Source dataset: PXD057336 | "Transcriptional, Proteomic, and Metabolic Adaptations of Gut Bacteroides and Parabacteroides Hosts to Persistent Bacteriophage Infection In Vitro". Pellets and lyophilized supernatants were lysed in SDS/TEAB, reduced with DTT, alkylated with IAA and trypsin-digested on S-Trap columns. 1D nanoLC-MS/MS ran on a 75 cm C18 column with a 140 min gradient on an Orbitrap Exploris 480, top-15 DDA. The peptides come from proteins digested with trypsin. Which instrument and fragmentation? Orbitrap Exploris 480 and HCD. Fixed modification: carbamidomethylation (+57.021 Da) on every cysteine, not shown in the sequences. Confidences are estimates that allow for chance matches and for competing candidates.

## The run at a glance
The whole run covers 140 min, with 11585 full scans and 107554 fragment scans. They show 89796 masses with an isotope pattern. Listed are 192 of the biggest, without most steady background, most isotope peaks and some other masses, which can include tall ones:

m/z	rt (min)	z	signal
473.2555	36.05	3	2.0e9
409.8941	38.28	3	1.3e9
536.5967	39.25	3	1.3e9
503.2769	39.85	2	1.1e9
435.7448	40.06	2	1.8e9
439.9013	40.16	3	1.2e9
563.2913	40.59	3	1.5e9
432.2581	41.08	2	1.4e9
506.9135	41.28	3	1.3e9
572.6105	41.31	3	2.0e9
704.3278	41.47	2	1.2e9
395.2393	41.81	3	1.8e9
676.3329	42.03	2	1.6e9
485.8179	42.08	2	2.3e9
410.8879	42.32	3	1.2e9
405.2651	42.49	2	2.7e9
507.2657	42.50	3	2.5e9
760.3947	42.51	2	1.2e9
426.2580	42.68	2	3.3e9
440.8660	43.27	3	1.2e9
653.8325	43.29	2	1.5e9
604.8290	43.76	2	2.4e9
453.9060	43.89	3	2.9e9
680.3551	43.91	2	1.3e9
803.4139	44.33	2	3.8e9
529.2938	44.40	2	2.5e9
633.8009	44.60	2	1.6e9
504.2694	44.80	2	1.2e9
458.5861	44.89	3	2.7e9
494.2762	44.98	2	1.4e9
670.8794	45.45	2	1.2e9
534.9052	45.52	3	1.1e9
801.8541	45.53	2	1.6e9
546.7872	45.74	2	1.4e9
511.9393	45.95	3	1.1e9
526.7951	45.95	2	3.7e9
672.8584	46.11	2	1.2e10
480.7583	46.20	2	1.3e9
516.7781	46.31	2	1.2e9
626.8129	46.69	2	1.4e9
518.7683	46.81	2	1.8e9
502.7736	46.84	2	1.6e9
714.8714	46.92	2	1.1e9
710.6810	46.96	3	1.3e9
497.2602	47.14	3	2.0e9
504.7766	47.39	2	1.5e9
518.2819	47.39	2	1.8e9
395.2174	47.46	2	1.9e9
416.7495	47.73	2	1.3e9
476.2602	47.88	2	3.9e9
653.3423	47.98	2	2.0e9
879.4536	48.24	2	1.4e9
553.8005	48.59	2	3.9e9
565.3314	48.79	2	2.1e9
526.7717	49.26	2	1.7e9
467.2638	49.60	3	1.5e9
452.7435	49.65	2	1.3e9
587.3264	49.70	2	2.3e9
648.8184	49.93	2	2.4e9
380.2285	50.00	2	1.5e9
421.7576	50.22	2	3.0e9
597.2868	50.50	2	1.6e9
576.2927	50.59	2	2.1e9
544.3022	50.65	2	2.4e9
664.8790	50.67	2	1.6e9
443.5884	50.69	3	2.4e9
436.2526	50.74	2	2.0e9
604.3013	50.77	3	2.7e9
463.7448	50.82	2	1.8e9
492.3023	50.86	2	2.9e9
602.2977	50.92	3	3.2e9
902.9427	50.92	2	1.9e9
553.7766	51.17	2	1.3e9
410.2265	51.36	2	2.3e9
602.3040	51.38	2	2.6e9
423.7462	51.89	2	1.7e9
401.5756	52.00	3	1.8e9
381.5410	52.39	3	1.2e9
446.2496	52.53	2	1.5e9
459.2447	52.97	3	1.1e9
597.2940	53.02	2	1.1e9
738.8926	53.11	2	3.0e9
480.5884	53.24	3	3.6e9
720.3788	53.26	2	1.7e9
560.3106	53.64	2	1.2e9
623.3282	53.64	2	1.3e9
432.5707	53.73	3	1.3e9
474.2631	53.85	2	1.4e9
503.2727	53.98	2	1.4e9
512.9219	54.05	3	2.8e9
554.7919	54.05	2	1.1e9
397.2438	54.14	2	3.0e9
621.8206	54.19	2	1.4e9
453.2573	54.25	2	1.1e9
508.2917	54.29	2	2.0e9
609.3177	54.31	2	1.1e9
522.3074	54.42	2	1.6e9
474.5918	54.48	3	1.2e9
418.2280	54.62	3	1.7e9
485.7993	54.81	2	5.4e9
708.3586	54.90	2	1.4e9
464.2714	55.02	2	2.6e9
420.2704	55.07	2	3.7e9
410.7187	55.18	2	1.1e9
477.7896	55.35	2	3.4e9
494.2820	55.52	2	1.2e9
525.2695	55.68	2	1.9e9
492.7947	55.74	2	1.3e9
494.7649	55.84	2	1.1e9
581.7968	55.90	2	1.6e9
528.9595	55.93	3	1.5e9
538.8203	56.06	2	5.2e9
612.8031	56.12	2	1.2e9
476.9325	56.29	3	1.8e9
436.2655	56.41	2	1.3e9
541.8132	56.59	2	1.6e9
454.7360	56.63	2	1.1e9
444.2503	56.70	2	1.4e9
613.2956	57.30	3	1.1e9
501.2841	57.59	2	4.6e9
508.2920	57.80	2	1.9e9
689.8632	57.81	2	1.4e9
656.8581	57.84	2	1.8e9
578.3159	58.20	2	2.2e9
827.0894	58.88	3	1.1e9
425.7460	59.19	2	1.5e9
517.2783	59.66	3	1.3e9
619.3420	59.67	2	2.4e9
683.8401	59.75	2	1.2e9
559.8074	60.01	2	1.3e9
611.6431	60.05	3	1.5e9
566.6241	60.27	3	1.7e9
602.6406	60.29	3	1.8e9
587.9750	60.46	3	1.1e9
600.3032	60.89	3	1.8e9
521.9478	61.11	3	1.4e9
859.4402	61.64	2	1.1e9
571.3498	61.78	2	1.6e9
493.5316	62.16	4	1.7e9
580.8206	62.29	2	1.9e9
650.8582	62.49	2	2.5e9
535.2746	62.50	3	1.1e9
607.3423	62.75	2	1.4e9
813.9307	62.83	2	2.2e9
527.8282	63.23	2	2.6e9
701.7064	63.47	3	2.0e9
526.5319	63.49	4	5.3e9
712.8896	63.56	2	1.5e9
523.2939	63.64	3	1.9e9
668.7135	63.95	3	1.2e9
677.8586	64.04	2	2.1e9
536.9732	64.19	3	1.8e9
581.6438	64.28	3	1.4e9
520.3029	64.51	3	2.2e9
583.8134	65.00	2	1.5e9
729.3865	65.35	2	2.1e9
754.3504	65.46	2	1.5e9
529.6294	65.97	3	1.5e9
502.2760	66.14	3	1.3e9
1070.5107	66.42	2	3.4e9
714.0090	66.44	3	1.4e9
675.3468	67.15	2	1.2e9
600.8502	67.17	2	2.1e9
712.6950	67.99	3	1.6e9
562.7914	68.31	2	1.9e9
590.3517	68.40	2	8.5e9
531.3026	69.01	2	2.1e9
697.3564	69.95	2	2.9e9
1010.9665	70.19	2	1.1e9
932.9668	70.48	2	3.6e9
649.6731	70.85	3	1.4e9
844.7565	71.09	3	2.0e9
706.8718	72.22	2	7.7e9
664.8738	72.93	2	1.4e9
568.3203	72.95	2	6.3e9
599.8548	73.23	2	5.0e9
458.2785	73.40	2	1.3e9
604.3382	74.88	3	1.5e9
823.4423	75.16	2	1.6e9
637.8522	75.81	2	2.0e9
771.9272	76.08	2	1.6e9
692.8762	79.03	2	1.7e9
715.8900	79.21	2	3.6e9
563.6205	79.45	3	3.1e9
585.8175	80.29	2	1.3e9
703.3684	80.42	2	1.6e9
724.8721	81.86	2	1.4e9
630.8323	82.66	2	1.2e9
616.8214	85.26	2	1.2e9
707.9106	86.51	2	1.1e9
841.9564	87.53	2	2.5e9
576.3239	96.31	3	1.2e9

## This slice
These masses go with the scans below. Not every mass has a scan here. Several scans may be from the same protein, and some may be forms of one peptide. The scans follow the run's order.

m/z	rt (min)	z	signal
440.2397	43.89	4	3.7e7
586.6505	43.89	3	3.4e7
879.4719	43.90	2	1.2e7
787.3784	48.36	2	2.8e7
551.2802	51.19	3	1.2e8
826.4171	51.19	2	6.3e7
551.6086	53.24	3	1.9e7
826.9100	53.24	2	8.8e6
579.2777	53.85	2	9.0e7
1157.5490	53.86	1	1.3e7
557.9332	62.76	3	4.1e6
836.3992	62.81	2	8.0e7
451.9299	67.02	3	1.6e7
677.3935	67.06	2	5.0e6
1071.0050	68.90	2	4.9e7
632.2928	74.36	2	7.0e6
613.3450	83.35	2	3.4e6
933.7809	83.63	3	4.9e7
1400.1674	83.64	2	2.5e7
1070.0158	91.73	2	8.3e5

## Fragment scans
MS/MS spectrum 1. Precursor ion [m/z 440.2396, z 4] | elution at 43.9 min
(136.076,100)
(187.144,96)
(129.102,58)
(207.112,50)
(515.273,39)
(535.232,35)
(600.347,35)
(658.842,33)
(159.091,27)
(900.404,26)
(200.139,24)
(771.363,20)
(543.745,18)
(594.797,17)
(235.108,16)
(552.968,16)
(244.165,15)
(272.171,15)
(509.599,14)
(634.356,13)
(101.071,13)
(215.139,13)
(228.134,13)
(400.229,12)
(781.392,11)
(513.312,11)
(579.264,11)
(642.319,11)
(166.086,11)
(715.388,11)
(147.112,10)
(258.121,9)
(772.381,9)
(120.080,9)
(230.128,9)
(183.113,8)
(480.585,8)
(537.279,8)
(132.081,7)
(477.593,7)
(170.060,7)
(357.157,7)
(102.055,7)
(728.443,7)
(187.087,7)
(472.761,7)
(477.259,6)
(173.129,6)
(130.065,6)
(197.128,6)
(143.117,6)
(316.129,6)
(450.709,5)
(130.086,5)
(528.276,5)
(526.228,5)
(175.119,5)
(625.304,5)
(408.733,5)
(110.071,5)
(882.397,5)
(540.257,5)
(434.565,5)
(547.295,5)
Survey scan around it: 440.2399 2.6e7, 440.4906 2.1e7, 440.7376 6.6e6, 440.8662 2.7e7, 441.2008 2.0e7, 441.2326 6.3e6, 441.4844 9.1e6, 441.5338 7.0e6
Rank 1: TLNLKDESEKSIQPR
Chance of being right: 99%
Alternatives: none in contention
From: YncE family protein (DWX27_21230, A0A415N7L1, Bacteroides intestinalis)
Annotation: 175.119 is y1+ | 272.171 is y2+ | 400.229 is y3+ | 513.312 is y4+ | 600.347 is y5+ | 728.443 is y6+ | 472.761 is y8++ | 537.279 is y9++ | 594.797 is y10++ | 658.842 is y11++ | 715.388 is y12++ | 477.259 is y12+++ | 515.273 is y13+++ | 552.968 is y14+++ | 215.139 is b2+ | 528.276 is y9-H2O++ | 197.128 is b2-H2O+ | 187.144 is a2+ | 101.071 is Q immonium | 102.055 is E immonium | 477.593 is y12+++ M+1

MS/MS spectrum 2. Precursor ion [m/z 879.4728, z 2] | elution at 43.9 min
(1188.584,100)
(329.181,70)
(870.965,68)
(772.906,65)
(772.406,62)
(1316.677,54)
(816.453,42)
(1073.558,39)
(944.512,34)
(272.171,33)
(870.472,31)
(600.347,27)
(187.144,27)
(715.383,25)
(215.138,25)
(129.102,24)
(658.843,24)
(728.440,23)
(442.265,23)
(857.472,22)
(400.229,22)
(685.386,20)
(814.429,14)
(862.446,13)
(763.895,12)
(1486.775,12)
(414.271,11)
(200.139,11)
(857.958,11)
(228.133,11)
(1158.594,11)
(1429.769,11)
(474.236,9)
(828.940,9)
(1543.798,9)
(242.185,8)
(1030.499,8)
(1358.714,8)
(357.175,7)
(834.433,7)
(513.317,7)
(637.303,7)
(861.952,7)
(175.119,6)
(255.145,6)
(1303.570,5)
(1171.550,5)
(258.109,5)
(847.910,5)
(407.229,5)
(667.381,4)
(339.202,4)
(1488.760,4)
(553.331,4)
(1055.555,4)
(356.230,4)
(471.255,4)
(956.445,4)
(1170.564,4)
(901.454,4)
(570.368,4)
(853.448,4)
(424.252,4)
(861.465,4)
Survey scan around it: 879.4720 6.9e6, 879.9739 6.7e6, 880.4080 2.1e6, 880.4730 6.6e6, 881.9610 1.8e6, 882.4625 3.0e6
Same neutral mass as scan 1, at another charge and at about the same time. Recurring here: that scan's y1+, y2+, y3+, y4+, y5+, y6+, y11++ and y12++.
Rank 1: TLNLKDESEKSIQPR
Chance of being right: 99%
Alternatives: none in contention
From: YncE family protein (DWX27_21230, A0A415N7L1, Bacteroides intestinalis)
Annotation: 175.119 is y1+ | 272.171 is y2+ | 400.229 is y3+ | 513.317 is y4+ | 600.347 is y5+ | 728.440 is y6+ | 944.512 is y8+ | 1073.558 is y9+ | 1188.584 is y10+ | 1316.677 is y11+ | 658.843 is y11++ | 1429.769 is y12+ | 715.383 is y12++ | 1543.798 is y13+ | 772.406 is y13++ | 828.940 is y14++ | 215.138 is b2+ | 329.181 is b3+ | 442.265 is b4+ | 685.386 is b6+ | 814.429 is b7+ | 901.454 is b8+ | 1030.499 is b9+ | 1158.594 is b10+ | 1358.714 is b12+ | 1486.775 is b13+ | 255.145 is y2-NH3+ | 1055.555 is y9-H2O+ | 1170.564 is y10-H2O+ | 1171.550 is y10-NH3+ | 763.895 is y13-NH3++ | 424.252 is b4-H2O+ | 553.331 is b5-NH3+ | 667.381 is b6-H2O+ | 187.144 is a2+ | 414.271 is a4+ | 870.472 is prec-H2O++ | 870.965 is prec-NH3++ | 200.139 is internal LN-CO | 228.133 is internal LN | 242.185 is internal LK | 339.202 is internal IQP | 356.230 is internal NLK | 471.255 is internal NLKD | 772.906 is y13++ M+1

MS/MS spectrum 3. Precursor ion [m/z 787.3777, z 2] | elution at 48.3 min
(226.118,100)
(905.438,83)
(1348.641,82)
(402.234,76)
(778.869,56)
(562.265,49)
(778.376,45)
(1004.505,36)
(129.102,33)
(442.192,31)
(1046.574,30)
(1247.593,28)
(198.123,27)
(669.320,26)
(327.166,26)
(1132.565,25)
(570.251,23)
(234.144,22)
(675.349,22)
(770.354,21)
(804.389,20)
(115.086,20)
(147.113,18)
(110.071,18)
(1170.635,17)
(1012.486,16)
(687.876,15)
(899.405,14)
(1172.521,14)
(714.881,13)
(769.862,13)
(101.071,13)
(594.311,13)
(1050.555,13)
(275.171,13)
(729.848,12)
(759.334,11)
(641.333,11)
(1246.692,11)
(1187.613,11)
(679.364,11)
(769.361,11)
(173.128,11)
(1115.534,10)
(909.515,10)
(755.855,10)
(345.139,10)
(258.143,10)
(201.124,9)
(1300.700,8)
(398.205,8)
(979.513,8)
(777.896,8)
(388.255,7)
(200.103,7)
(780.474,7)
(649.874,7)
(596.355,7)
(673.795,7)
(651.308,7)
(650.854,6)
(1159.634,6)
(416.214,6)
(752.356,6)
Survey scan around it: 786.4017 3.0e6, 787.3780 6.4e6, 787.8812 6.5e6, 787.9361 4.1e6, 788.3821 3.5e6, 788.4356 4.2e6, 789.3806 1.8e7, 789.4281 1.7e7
Rank 1: PQTDQVTEICPASK
Chance of being right: 99%
Alternatives: none in contention
From: YncE family protein (DWX27_21230, A0A415N7L1, Bacteroides intestinalis)
Annotation: 147.113 is y1+ | 234.144 is y2+ | 402.234 is y4+ | 562.265 is y5+ | 675.349 is y6+ | 804.389 is y7+ | 905.438 is y8+ | 1004.505 is y9+ | 1132.565 is y10+ | 1247.593 is y11+ | 1348.641 is y12+ | 226.118 is b2+ | 327.166 is b3+ | 442.192 is b4+ | 570.251 is b5+ | 669.320 is b6+ | 899.405 is b8+ | 1012.486 is b9+ | 1172.521 is b10+ | 129.102 is y1-H2O+ | 1115.534 is y10-NH3+ | 729.848 is y13-H2O++ | 651.308 is b6-H2O+ | 752.356 is b7-H2O+ | 198.123 is a2+ | 778.376 is prec-H2O++ | 778.869 is prec-NH3++ | 173.128 is internal VT-CO | 201.124 is internal VT | 345.139 is internal QTD | 101.071 is Q immonium

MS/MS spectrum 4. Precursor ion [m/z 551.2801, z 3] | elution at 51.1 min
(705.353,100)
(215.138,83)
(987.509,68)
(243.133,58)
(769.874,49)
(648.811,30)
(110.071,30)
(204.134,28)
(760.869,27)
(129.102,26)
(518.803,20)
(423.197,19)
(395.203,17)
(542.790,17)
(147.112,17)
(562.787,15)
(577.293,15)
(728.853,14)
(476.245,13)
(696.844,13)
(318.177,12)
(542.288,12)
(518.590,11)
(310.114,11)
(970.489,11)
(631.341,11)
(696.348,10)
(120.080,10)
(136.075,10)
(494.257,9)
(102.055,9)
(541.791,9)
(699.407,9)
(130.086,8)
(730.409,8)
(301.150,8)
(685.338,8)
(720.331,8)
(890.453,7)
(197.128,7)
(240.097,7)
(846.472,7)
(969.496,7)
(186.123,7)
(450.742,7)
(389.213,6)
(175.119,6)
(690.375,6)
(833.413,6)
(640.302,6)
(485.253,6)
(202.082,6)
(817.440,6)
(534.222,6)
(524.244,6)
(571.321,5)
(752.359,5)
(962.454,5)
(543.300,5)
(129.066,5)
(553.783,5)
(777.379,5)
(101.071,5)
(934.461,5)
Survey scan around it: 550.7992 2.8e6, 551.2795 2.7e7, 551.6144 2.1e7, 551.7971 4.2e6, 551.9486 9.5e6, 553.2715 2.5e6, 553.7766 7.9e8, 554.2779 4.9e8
Rank 1: IEIGDHPEALTSANGK
Chance of being right: 99%
Alternatives: none in contention
From: YncE family protein (DWX27_21230, A0A415N7L1, Bacteroides intestinalis)
Annotation: 147.112 is y1+ | 204.134 is y2+ | 318.177 is y3+ | 389.213 is y4+ | 476.245 is y5+ | 577.293 is y6+ | 690.375 is y7+ | 890.453 is y9+ | 987.509 is y10+ | 494.257 is y10++ | 562.787 is y11++ | 648.811 is y13++ | 705.353 is y14++ | 769.874 is y15++ | 243.133 is b2+ | 962.454 is b9+ | 129.102 is y1-H2O+ | 130.086 is y1-NH3+ | 186.123 is y2-H2O+ | 301.150 is y3-NH3+ | 969.496 is y10-H2O+ | 970.489 is y10-NH3+ | 485.253 is y10-H2O++ | 553.783 is y11-H2O++ | 640.302 is y13-NH3++ | 696.348 is y14-H2O++ | 696.844 is y14-NH3++ | 760.869 is y15-H2O++ | 215.138 is a2+ | 934.461 is a9+ | 310.114 is internal GDH | 423.197 is internal IGDH | 102.055 is E immonium | 110.071 is H immonium

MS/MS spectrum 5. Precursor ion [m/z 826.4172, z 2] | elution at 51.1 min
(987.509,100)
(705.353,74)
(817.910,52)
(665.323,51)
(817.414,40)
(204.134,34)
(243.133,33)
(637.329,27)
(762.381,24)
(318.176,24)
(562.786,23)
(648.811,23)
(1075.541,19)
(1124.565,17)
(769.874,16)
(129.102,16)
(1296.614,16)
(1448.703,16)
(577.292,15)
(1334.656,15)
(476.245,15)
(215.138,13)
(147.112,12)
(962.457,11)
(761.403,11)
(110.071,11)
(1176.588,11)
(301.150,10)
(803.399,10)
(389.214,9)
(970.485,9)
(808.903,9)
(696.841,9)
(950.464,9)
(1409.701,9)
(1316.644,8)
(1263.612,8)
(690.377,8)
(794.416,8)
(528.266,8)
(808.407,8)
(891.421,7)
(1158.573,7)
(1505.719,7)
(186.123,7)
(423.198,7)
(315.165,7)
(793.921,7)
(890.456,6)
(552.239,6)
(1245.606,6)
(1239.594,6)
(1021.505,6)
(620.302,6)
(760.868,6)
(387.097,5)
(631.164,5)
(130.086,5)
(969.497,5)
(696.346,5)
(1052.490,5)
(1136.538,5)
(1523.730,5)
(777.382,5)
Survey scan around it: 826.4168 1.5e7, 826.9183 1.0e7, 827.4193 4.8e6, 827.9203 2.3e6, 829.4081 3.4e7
Same neutral mass as scan 4, at another charge and at about the same time. Recurring here: that scan's y6+, y7+, y9+, y10+, y11++, y13++, y14++ and y15++.
Rank 1: IEIGDHPEALTSANGK
Chance of being right: 99%
Alternatives: none in contention
From: YncE family protein (DWX27_21230, A0A415N7L1, Bacteroides intestinalis)
Annotation: 147.112 is y1+ | 204.134 is y2+ | 318.176 is y3+ | 389.214 is y4+ | 476.245 is y5+ | 577.292 is y6+ | 690.377 is y7+ | 890.456 is y9+ | 987.509 is y10+ | 1124.565 is y11+ | 562.786 is y11++ | 1239.594 is y12+ | 620.302 is y12++ | 1296.614 is y13+ | 648.811 is y13++ | 1409.701 is y14+ | 705.353 is y14++ | 769.874 is y15++ | 243.133 is b2+ | 528.266 is b5+ | 665.323 is b6+ | 762.381 is b7+ | 891.421 is b8+ | 962.457 is b9+ | 1075.541 is b10+ | 1176.588 is b11+ | 1263.612 is b12+ | 1334.656 is b13+ | 1448.703 is b14+ | 1505.719 is b15+ | 129.102 is y1-H2O+ | 130.086 is y1-NH3+ | 186.123 is y2-H2O+ | 301.150 is y3-NH3+ | 969.497 is y10-H2O+ | 970.485 is y10-NH3+ | 696.346 is y14-H2O++ | 696.841 is y14-NH3++ | 760.868 is y15-H2O++ | 1158.573 is b11-H2O+ | 1245.606 is b12-H2O+ | 1316.644 is b13-H2O+ | 215.138 is a2+ | 637.329 is a6+ | 817.414 is prec-H2O++ | 817.910 is prec-NH3++ | 423.198 is internal IGDH | 110.071 is H immonium

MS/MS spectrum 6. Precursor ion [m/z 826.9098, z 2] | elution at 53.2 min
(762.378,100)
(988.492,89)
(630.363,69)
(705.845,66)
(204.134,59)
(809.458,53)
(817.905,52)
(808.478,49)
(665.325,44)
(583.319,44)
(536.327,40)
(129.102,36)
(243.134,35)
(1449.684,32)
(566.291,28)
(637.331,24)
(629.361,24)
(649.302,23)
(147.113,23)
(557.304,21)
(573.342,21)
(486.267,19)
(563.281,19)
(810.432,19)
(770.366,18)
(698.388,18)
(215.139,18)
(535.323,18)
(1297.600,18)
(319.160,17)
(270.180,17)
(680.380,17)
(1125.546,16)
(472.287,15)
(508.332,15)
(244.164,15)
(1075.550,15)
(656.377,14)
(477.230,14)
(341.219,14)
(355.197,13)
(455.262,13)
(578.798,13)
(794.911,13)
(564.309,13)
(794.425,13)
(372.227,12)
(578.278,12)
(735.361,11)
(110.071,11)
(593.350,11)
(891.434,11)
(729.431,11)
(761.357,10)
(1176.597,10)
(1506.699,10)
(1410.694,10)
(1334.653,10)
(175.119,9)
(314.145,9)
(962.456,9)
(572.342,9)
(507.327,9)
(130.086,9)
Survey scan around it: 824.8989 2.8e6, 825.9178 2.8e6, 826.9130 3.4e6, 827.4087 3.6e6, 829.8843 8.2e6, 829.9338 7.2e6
Compared with scan 5, the neutral mass is about 0.99 Da heavier. Shared peaks include that scan's b6+, b7+, b9+, b10+, b11+, b13+, y1+ and y2+. Moved by the same mass: scan 5's b14+ to 1449.684, b15+ to 1506.699, y3+ to 319.160, y5+ to 477.230, y6+ to 578.278.
Rank 1: IEIGDHPEALTSAN(+0.98)GK
Chance of being right: 99%
Alternatives: none in contention
From: YncE family protein (DWX27_21230, A0A415N7L1, Bacteroides intestinalis)
Annotation: 147.113 is y1+ | 204.134 is y2+ | 319.160 is y3+ | 477.230 is y5+ | 578.278 is y6+ | 988.492 is y10+ | 1125.546 is y11+ | 563.281 is y11++ | 1297.600 is y13+ | 649.302 is y13++ | 1410.694 is y14+ | 705.845 is y14++ | 770.366 is y15++ | 243.134 is b2+ | 665.325 is b6+ | 762.378 is b7+ | 962.456 is b9+ | 1075.550 is b10+ | 1176.597 is b11+ | 1334.653 is b13+ | 1449.684 is b14+ | 1506.699 is b15+ | 129.102 is y1-H2O+ | 130.086 is y1-NH3+ | 761.357 is y15-H2O++ | 215.139 is a2+ | 637.331 is a6+ | 817.905 is prec-H2O++ | 110.071 is H immonium

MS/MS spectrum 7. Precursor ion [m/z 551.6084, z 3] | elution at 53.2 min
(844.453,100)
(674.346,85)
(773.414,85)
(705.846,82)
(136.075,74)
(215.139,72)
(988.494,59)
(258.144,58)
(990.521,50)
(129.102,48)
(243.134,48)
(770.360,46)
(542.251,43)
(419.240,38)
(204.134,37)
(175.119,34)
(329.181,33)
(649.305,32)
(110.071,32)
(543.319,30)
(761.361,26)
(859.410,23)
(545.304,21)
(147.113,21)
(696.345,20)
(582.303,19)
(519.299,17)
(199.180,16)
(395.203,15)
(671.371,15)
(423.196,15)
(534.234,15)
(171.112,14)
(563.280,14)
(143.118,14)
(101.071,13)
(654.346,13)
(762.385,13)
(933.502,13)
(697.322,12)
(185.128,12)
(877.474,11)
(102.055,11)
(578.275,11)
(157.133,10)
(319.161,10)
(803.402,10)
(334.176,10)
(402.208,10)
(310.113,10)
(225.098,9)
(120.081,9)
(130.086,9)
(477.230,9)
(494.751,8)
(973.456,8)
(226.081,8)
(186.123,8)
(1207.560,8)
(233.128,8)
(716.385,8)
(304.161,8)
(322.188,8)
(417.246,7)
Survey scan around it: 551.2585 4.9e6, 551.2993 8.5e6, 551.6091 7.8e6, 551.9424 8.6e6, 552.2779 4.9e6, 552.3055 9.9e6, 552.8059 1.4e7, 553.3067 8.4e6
Same neutral mass as scan 6, at another charge and at about the same time. The peaks in common include scan 6's y3+, y5+, y6+, y10+, y11++, y13++, y14++ and y15++.
Rank 1: IEIGDHPEALTSAN(+0.98)GK
Chance of being right: 99%
Alternatives: none in contention
From: YncE family protein (DWX27_21230, A0A415N7L1, Bacteroides intestinalis)
Annotation: 147.113 is y1+ | 204.134 is y2+ | 319.161 is y3+ | 477.230 is y5+ | 578.275 is y6+ | 988.494 is y10+ | 494.751 is y10++ | 563.280 is y11++ | 649.305 is y13++ | 705.846 is y14++ | 770.360 is y15++ | 243.134 is b2+ | 762.385 is b7+ | 129.102 is y1-H2O+ | 130.086 is y1-NH3+ | 186.123 is y2-H2O+ | 761.361 is y15-H2O++ | 215.139 is a2+ | 310.113 is internal GDH | 423.196 is internal IGDH | 102.055 is E immonium | 110.071 is H immonium

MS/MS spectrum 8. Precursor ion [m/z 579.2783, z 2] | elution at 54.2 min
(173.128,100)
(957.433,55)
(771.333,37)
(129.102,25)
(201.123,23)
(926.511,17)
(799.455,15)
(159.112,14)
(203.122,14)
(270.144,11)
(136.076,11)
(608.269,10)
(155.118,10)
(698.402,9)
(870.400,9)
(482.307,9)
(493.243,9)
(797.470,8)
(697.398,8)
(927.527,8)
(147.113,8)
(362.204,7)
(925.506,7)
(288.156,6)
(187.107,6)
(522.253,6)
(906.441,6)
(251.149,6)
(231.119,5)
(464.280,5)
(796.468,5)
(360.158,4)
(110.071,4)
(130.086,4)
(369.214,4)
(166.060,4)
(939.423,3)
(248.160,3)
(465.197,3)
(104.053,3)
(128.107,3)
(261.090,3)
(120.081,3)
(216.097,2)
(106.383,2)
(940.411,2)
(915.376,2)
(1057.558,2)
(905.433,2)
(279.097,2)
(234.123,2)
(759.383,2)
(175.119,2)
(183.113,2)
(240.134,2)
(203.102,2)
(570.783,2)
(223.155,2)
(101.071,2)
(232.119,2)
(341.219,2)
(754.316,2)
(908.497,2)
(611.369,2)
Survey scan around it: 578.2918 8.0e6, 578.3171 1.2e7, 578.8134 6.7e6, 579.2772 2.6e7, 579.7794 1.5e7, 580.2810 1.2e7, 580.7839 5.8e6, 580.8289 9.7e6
Rank 1: SISVYDMNTK
Chance of being right: 99%
Alternatives: none in contention
From: YncE family protein (DWX27_21230, A0A415N7L1, Bacteroides intestinalis)
Annotation: 147.113 is y1+ | 248.160 is y2+ | 362.204 is y3+ | 493.243 is y4+ | 608.269 is y5+ | 771.333 is y6+ | 870.400 is y7+ | 957.433 is y8+ | 201.123 is b2+ | 288.156 is b3+ | 129.102 is y1-H2O+ | 130.086 is y1-NH3+ | 939.423 is y8-H2O+ | 940.411 is y8-NH3+ | 183.113 is b2-H2O+ | 270.144 is b3-H2O+ | 369.214 is b4-H2O+ | 173.128 is a2+ | 159.112 is internal SV-CO | 187.107 is internal SV | 216.097 is internal NT | 279.097 is internal YD | 465.197 is internal SVYD | 104.053 is M immonium | 136.076 is Y immonium
Apparently also in the isolation window: VMEVSQPPIR/2 at m/z 578.32, with 175.119 is y1+ | 360.158 is b3+ | 482.307 is y4+ | 697.398 is y6+ | 796.468 is y7+ | 925.506 is y8+

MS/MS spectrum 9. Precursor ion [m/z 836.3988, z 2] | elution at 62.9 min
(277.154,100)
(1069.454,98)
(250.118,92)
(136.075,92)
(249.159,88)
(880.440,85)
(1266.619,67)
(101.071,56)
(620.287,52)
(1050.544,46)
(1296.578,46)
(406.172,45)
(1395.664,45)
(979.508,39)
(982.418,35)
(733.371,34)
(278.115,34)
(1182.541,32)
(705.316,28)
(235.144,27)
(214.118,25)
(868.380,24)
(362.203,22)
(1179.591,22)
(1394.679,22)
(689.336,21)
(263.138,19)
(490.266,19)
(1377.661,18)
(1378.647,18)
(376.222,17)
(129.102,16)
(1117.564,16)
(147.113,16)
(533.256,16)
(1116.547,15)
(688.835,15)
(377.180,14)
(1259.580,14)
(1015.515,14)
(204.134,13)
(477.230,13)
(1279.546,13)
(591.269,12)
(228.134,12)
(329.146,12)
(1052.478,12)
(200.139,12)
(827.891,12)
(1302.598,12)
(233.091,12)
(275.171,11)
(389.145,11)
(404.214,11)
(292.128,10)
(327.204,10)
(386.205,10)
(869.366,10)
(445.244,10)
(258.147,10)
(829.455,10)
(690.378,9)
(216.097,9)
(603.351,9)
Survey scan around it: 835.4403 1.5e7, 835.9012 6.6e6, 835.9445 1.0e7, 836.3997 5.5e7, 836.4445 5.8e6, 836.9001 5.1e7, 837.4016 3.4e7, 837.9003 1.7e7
Rank 1: LYVNLSNYNNDGTGK
Chance of being right: 99%
Alternatives: none in contention
From: YncE family protein (DWX27_21230, A0A415N7L1, Bacteroides intestinalis)
Annotation: 147.113 is y1+ | 204.134 is y2+ | 362.203 is y4+ | 477.230 is y5+ | 591.269 is y6+ | 705.316 is y7+ | 868.380 is y8+ | 982.418 is y9+ | 1069.454 is y10+ | 1182.541 is y11+ | 1296.578 is y12+ | 277.154 is b2+ | 376.222 is b3+ | 490.266 is b4+ | 603.351 is b5+ | 690.378 is b6+ | 129.102 is y1-H2O+ | 1279.546 is y12-NH3+ | 249.159 is a2+ | 827.891 is prec-NH3++ | 200.139 is internal NL-CO | 214.118 is internal VN | 216.097 is internal GTG | 228.134 is internal NL | 235.144 is internal YV-CO | 250.118 is internal NY-CO | 263.138 is internal YV | 278.115 is internal NY | 327.204 is internal VNL | 377.180 is internal YVN | 136.075 is Y immonium

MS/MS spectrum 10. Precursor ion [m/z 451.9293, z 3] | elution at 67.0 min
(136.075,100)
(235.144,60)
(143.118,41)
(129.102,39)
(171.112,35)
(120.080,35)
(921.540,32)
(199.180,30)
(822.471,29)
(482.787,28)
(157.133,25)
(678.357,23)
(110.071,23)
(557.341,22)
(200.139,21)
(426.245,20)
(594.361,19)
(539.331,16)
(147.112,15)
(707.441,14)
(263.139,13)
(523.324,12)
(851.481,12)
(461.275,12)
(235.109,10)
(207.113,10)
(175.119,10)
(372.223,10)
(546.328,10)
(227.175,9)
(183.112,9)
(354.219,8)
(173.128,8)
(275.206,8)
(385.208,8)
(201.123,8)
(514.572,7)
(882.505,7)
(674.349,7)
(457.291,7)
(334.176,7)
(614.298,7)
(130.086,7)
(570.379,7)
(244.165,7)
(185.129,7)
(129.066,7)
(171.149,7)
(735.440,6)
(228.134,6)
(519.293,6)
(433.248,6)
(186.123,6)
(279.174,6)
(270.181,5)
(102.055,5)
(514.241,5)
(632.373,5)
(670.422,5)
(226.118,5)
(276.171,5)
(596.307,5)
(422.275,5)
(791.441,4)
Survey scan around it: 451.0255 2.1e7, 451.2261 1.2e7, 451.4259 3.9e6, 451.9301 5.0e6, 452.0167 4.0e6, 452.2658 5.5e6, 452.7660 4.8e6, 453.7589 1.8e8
Rank 1: YVAVVDIATFKK
Chance of being right: 99%
Alternatives: none in contention
From: YncE family protein (DWX27_21230, A0A415N7L1, Bacteroides intestinalis)
Annotation: 147.112 is y1+ | 275.206 is y2+ | 422.275 is y3+ | 523.324 is y4+ | 594.361 is y5+ | 707.441 is y6+ | 354.219 is y6++ | 822.471 is y7+ | 921.540 is y8+ | 461.275 is y8++ | 546.328 is y10++ | 263.139 is b2+ | 334.176 is b3+ | 433.248 is b4+ | 129.102 is y1-H2O+ | 130.086 is y1-NH3+ | 235.144 is a2+ | 143.118 is internal VA-CO | 157.133 is internal IA-CO | 171.112 is internal VA | 185.129 is internal IA | 270.181 is internal VAV | 276.171 is internal FK | 385.208 is internal AVVD | 120.080 is F immonium | 136.075 is Y immonium

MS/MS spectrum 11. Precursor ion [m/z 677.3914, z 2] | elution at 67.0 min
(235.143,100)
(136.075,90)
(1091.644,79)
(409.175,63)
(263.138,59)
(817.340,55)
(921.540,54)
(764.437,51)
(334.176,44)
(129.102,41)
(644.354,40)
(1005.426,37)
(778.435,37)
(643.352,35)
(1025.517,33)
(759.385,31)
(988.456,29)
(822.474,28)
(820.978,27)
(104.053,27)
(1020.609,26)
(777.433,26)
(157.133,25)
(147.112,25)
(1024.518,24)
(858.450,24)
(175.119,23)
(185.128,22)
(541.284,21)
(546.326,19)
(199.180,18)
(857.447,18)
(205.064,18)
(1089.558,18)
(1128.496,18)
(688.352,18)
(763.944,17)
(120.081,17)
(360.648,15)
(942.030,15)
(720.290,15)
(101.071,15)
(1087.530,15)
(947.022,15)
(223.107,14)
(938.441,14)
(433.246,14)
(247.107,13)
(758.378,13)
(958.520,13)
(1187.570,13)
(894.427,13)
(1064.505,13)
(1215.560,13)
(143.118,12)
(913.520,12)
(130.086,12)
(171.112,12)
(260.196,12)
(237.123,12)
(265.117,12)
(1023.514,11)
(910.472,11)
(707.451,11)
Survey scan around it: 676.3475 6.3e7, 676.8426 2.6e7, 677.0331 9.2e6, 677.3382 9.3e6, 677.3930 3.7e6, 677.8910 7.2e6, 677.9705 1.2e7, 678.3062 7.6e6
The same neutral mass as scan 10, at another charge and at about the same time. Recurring here: that scan's b2+, b3+, b4+, y1+, y6+, y7+, y8+ and y10++.
Rank 1: YVAVVDIATFKK
Chance of being right: 99%
Alternatives: none in contention
From: YncE family protein (DWX27_21230, A0A415N7L1, Bacteroides intestinalis)
Annotation: 147.112 is y1+ | 707.451 is y6+ | 822.474 is y7+ | 921.540 is y8+ | 1020.609 is y9+ | 1091.644 is y10+ | 546.326 is y10++ | 263.138 is b2+ | 334.176 is b3+ | 433.246 is b4+ | 129.102 is y1-H2O+ | 130.086 is y1-NH3+ | 235.143 is a2+ | 120.081 is F immonium | 136.075 is Y immonium
Apparently also in the isolation window: LASYADCYVNDAFGTAHR/3 at m/z 677.64, with 175.119 is y1+ | 185.128 is b2+ | 541.284 is y5+ | 688.352 is y6+ | 759.385 is y7+ | 988.456 is y9+ | 1087.530 is y10+

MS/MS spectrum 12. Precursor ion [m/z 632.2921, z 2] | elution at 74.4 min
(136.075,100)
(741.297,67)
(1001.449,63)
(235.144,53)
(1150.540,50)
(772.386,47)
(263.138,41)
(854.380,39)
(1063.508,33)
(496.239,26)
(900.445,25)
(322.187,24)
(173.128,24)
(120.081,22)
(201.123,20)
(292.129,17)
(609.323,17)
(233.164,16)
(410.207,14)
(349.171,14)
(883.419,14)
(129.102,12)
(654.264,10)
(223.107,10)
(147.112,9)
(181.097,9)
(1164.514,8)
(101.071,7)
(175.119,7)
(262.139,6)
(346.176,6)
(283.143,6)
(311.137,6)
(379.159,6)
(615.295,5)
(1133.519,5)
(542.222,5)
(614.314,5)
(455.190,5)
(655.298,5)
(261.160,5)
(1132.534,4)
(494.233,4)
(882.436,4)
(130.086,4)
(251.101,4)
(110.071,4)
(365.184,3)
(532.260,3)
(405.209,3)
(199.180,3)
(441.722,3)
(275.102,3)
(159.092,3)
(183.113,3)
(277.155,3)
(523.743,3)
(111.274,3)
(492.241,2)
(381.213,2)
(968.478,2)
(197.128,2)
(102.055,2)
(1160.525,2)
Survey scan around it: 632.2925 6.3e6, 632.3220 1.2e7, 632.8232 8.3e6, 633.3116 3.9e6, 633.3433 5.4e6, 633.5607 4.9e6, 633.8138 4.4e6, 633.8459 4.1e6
Rank 1: VYFISCGDFR
Chance of being right: 99%
Alternatives: none in contention
From: YncE family protein (DWX27_21230, A0A415N7L1, Bacteroides intestinalis)
Annotation: 175.119 is y1+ | 322.187 is y2+ | 494.233 is y4+ | 654.264 is y5+ | 741.297 is y6+ | 854.380 is y7+ | 1001.449 is y8+ | 1164.514 is y9+ | 263.138 is b2+ | 410.207 is b3+ | 235.144 is a2+ | 233.164 is internal FI-CO | 261.160 is internal FI | 283.143 is internal YF-CO | 311.137 is internal YF | 120.081 is F immonium | 136.075 is Y immonium
Apparently also in the isolation window: ISYQYIFSDK/2 at m/z 632.32, with 147.112 is y1+ | 201.123 is b2+ | 262.139 is y2+ | 349.171 is y3+ | 492.241 is b4+ | 496.239 is y4+ | 609.323 is y5+ | 772.386 is y6+ | 900.445 is y7+ | 1063.508 is y8+ | 1150.540 is y9+

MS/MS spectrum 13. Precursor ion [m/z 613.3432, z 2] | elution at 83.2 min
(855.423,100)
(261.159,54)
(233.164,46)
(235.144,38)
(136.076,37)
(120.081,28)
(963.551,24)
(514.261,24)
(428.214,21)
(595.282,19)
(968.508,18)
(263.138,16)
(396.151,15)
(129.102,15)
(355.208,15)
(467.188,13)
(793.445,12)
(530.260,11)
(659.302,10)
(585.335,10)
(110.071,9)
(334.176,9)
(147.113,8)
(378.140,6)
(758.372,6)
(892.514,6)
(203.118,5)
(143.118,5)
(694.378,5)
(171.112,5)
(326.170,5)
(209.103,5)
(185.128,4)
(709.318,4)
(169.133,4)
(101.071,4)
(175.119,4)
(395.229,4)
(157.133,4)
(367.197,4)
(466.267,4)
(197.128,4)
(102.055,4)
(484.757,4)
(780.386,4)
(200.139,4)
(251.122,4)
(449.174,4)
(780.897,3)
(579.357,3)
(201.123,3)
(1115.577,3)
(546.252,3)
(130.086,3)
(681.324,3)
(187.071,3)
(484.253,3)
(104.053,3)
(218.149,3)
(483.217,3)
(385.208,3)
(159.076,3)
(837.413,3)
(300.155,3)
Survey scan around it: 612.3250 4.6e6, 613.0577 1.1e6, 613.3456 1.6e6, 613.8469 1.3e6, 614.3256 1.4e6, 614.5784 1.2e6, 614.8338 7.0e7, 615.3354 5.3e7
Relative to scan 10, the neutral mass is about 128.09 Da lighter. Shared peaks include scan 10's b2+, b3+ and y1+. Shifted by that mass: that scan's y4+ to 395.229 (y3+ here), y5+ to 466.267 (y4+ here), y7+ to 694.378 (y6+ here), y8+ to 793.445 (y7+ here).
Rank 1: YVAVVDIATFK
Chance of being right: 99%
Alternatives: none in contention
From: YncE family protein (DWX27_21230, A0A415N7L1, Bacteroides intestinalis)
Annotation: 147.113 is y1+ | 395.229 is y3+ | 466.267 is y4+ | 694.378 is y6+ | 793.445 is y7+ | 892.514 is y8+ | 963.551 is y9+ | 263.138 is b2+ | 334.176 is b3+ | 129.102 is y1-H2O+ | 130.086 is y1-NH3+ | 235.144 is a2+ | 300.155 is internal DIA | 385.208 is internal AVVD | 120.081 is F immonium | 136.076 is Y immonium

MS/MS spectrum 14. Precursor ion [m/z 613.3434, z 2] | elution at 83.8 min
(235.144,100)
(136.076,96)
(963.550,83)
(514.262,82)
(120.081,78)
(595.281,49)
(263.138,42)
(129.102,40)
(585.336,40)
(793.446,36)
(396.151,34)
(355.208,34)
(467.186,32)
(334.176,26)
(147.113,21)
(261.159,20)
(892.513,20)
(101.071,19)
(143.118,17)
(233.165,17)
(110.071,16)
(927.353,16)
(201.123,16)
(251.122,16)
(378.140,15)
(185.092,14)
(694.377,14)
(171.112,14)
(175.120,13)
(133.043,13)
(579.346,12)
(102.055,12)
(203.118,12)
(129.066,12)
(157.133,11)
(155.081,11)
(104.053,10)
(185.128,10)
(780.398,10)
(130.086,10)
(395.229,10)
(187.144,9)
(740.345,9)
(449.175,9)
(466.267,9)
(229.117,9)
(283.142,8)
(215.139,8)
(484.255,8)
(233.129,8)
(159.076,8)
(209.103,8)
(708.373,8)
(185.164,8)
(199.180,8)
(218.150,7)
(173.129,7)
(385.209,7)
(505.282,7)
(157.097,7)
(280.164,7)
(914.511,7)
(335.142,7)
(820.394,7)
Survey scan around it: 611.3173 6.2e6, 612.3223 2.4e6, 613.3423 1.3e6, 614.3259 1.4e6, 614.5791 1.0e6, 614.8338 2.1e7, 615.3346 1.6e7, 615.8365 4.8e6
Same precursor as scan 13. Shared peaks include scan 13's b3+, y1+, y3+, y4+, y6+, y7+, y8+ and y9+.
Rank 1: YVAVVDIATFK
Chance of being right: 99%
Alternatives: none in contention
From: YncE family protein (DWX27_21230, A0A415N7L1, Bacteroides intestinalis)
Annotation: 147.113 is y1+ | 395.229 is y3+ | 466.267 is y4+ | 579.346 is y5+ | 694.377 is y6+ | 793.446 is y7+ | 892.513 is y8+ | 963.550 is y9+ | 263.138 is b2+ | 334.176 is b3+ | 129.102 is y1-H2O+ | 130.086 is y1-NH3+ | 235.144 is a2+ | 143.118 is internal VA-CO | 157.133 is internal IA-CO | 171.112 is internal VA | 185.128 is internal IA | 201.123 is internal DI-CO | 229.117 is internal DI | 385.209 is internal AVVD | 120.081 is F immonium | 136.076 is Y immonium

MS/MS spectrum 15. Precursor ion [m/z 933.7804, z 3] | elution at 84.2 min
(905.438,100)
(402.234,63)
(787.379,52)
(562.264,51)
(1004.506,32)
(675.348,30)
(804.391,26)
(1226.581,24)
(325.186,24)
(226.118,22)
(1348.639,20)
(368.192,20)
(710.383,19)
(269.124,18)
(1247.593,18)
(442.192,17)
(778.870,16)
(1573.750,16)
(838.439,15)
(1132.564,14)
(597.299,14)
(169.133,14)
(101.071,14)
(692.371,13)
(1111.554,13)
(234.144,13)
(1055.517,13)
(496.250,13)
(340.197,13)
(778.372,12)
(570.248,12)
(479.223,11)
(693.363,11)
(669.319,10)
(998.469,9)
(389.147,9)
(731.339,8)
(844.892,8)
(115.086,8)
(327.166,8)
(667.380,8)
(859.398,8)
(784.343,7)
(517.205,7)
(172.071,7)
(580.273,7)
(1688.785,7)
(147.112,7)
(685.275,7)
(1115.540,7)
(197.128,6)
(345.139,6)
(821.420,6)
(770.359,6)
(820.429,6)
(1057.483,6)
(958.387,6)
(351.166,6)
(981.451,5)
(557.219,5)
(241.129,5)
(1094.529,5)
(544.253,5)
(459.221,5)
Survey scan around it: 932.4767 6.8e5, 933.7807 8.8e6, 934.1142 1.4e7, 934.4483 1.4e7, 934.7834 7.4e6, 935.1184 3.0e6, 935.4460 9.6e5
Against scan 3, the neutral mass is about 1225.58 Da heavier. Shared peaks include that scan's y5+, y6+, y7+, y8+, y9+, y10+, y11+ and y12+.
Rank 1: GNPVQTLQCIDPQTDQVTEICPASK
Chance of being right: 99%
Alternatives: none in contention
From: YncE family protein (DWX27_21230, A0A415N7L1, Bacteroides intestinalis)
Annotation: 147.112 is y1+ | 234.144 is y2+ | 402.234 is y4+ | 562.264 is y5+ | 675.348 is y6+ | 804.391 is y7+ | 905.438 is y8+ | 1004.506 is y9+ | 1132.564 is y10+ | 1247.593 is y11+ | 1348.639 is y12+ | 1573.750 is y14+ | 787.379 is y14++ | 1688.785 is y15+ | 844.892 is y15++ | 981.451 is y17++ | 172.071 is b2+ | 269.124 is b3+ | 368.192 is b4+ | 496.250 is b5+ | 597.299 is b6+ | 710.383 is b7+ | 838.439 is b8+ | 998.469 is b9+ | 1111.554 is b10+ | 1226.581 is b11+ | 544.253 is y5-H2O+ | 1115.540 is y10-NH3+ | 778.372 is y14-H2O++ | 778.870 is y14-NH3++ | 351.166 is b4-NH3+ | 479.223 is b5-NH3+ | 580.273 is b6-NH3+ | 692.371 is b7-H2O+ | 820.429 is b8-H2O+ | 821.420 is b8-NH3+ | 1094.529 is b10-NH3+ | 241.129 is a3+ | 340.197 is a4+ | 169.133 is internal PV-CO | 197.128 is internal PV | 226.118 is internal PQ | 325.186 is internal PVQ | 327.166 is internal PQT | 345.139 is internal QTD | 389.147 is internal CID | 442.192 is internal DPQT | 517.205 is internal QCID | 570.248 is internal PQTDQ | 667.380 is internal PVQTLQ | 669.319 is internal PQTDQV | 101.071 is Q immonium

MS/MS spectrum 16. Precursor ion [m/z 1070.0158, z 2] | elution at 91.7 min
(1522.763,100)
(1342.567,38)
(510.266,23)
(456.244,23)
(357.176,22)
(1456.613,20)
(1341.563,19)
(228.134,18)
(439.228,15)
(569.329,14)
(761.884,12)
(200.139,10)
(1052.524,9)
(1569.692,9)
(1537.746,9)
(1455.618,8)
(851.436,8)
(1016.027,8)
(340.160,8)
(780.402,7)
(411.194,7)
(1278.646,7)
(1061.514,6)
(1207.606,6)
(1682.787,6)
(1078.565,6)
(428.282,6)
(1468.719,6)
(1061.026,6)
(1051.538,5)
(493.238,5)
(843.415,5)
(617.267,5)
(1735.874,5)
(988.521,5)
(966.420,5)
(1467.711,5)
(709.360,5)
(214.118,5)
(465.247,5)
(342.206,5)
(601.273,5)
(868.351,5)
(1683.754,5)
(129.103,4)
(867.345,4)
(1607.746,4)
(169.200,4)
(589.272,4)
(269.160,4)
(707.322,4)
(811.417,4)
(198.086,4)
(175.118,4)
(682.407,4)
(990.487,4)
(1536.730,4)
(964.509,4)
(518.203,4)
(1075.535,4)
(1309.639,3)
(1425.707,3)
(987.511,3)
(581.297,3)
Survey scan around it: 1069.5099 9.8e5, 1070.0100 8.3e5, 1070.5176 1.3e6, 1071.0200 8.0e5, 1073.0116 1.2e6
Rank 1: NIEVLLN(+0.98)PYDVCTTGEDGK via the M+1 peak
Chance of being right: 50%
Alternatives: NIEVLLNPYDVCTTGEDGK via the M+2 peak, 40%
From: YncE family protein (DWX27_21230, A0A415N7L1, Bacteroides intestinalis)
Annotation, assuming the first: 707.322 is y7+ | 867.345 is y8+ | 966.420 is y9+ | 1341.563 is y12+ | 1456.613 is y13+ | 1569.692 is y14+ | 228.134 is b2+ | 357.176 is b3+ | 456.244 is b4+ | 569.329 is b5+ | 682.407 is b6+ | 129.103 is y1-H2O+ | 780.402 is b7-NH3+ | 200.139 is a2+ | 868.351 is y8+ M+1 | 1342.567 is y12+ M+1

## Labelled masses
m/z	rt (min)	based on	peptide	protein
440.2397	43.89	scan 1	TLNLKDESEKSIQPR	YncE family protein (A0A415N7L1)
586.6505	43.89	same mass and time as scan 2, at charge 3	TLNLKDESEKSIQPR	YncE family protein (A0A415N7L1)
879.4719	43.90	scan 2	TLNLKDESEKSIQPR	YncE family protein (A0A415N7L1)
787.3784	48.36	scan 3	PQTDQVTEICPASK	YncE family protein (A0A415N7L1)
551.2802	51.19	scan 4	IEIGDHPEALTSANGK	YncE family protein (A0A415N7L1)
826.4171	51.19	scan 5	IEIGDHPEALTSANGK	YncE family protein (A0A415N7L1)
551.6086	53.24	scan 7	IEIGDHPEALTSAN(+0.98)GK	YncE family protein (A0A415N7L1)
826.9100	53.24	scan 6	IEIGDHPEALTSAN(+0.98)GK	YncE family protein (A0A415N7L1)
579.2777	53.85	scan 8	SISVYDMNTK	YncE family protein (A0A415N7L1)
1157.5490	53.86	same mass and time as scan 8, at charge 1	SISVYDMNTK	YncE family protein (A0A415N7L1)
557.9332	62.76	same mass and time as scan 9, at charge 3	LYVNLSNYNNDGTGK	YncE family protein (A0A415N7L1)
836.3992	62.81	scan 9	LYVNLSNYNNDGTGK	YncE family protein (A0A415N7L1)
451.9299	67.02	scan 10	YVAVVDIATFKK	YncE family protein (A0A415N7L1)
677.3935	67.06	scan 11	YVAVVDIATFKK	YncE family protein (A0A415N7L1)
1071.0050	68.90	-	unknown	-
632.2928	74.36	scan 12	VYFISCGDFR	YncE family protein (A0A415N7L1)
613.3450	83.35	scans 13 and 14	YVAVVDIATFK	YncE family protein (A0A415N7L1)
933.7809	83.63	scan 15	GNPVQTLQCIDPQTDQVTEICPASK	YncE family protein (A0A415N7L1)
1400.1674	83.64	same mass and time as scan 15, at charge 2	GNPVQTLQCIDPQTDQVTEICPASK	YncE family protein (A0A415N7L1)
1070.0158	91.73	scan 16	NIEVLLN(+0.98)PYDVCTTGEDGK via the M+1 peak (uncertain)	YncE family protein (A0A415N7L1)

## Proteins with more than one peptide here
- Scans 1, 2, 3, 4, 5, 6, 7, 8, 9, 10, 11, 12, 13, 14, 15 and 16: 10 peptides of YncE family protein (DWX27_21230, A0A415N7L1, Bacteroides intestinalis). These scans cover residues 114-128, 160-202, 205-258 and 281-290 of its 356 residues.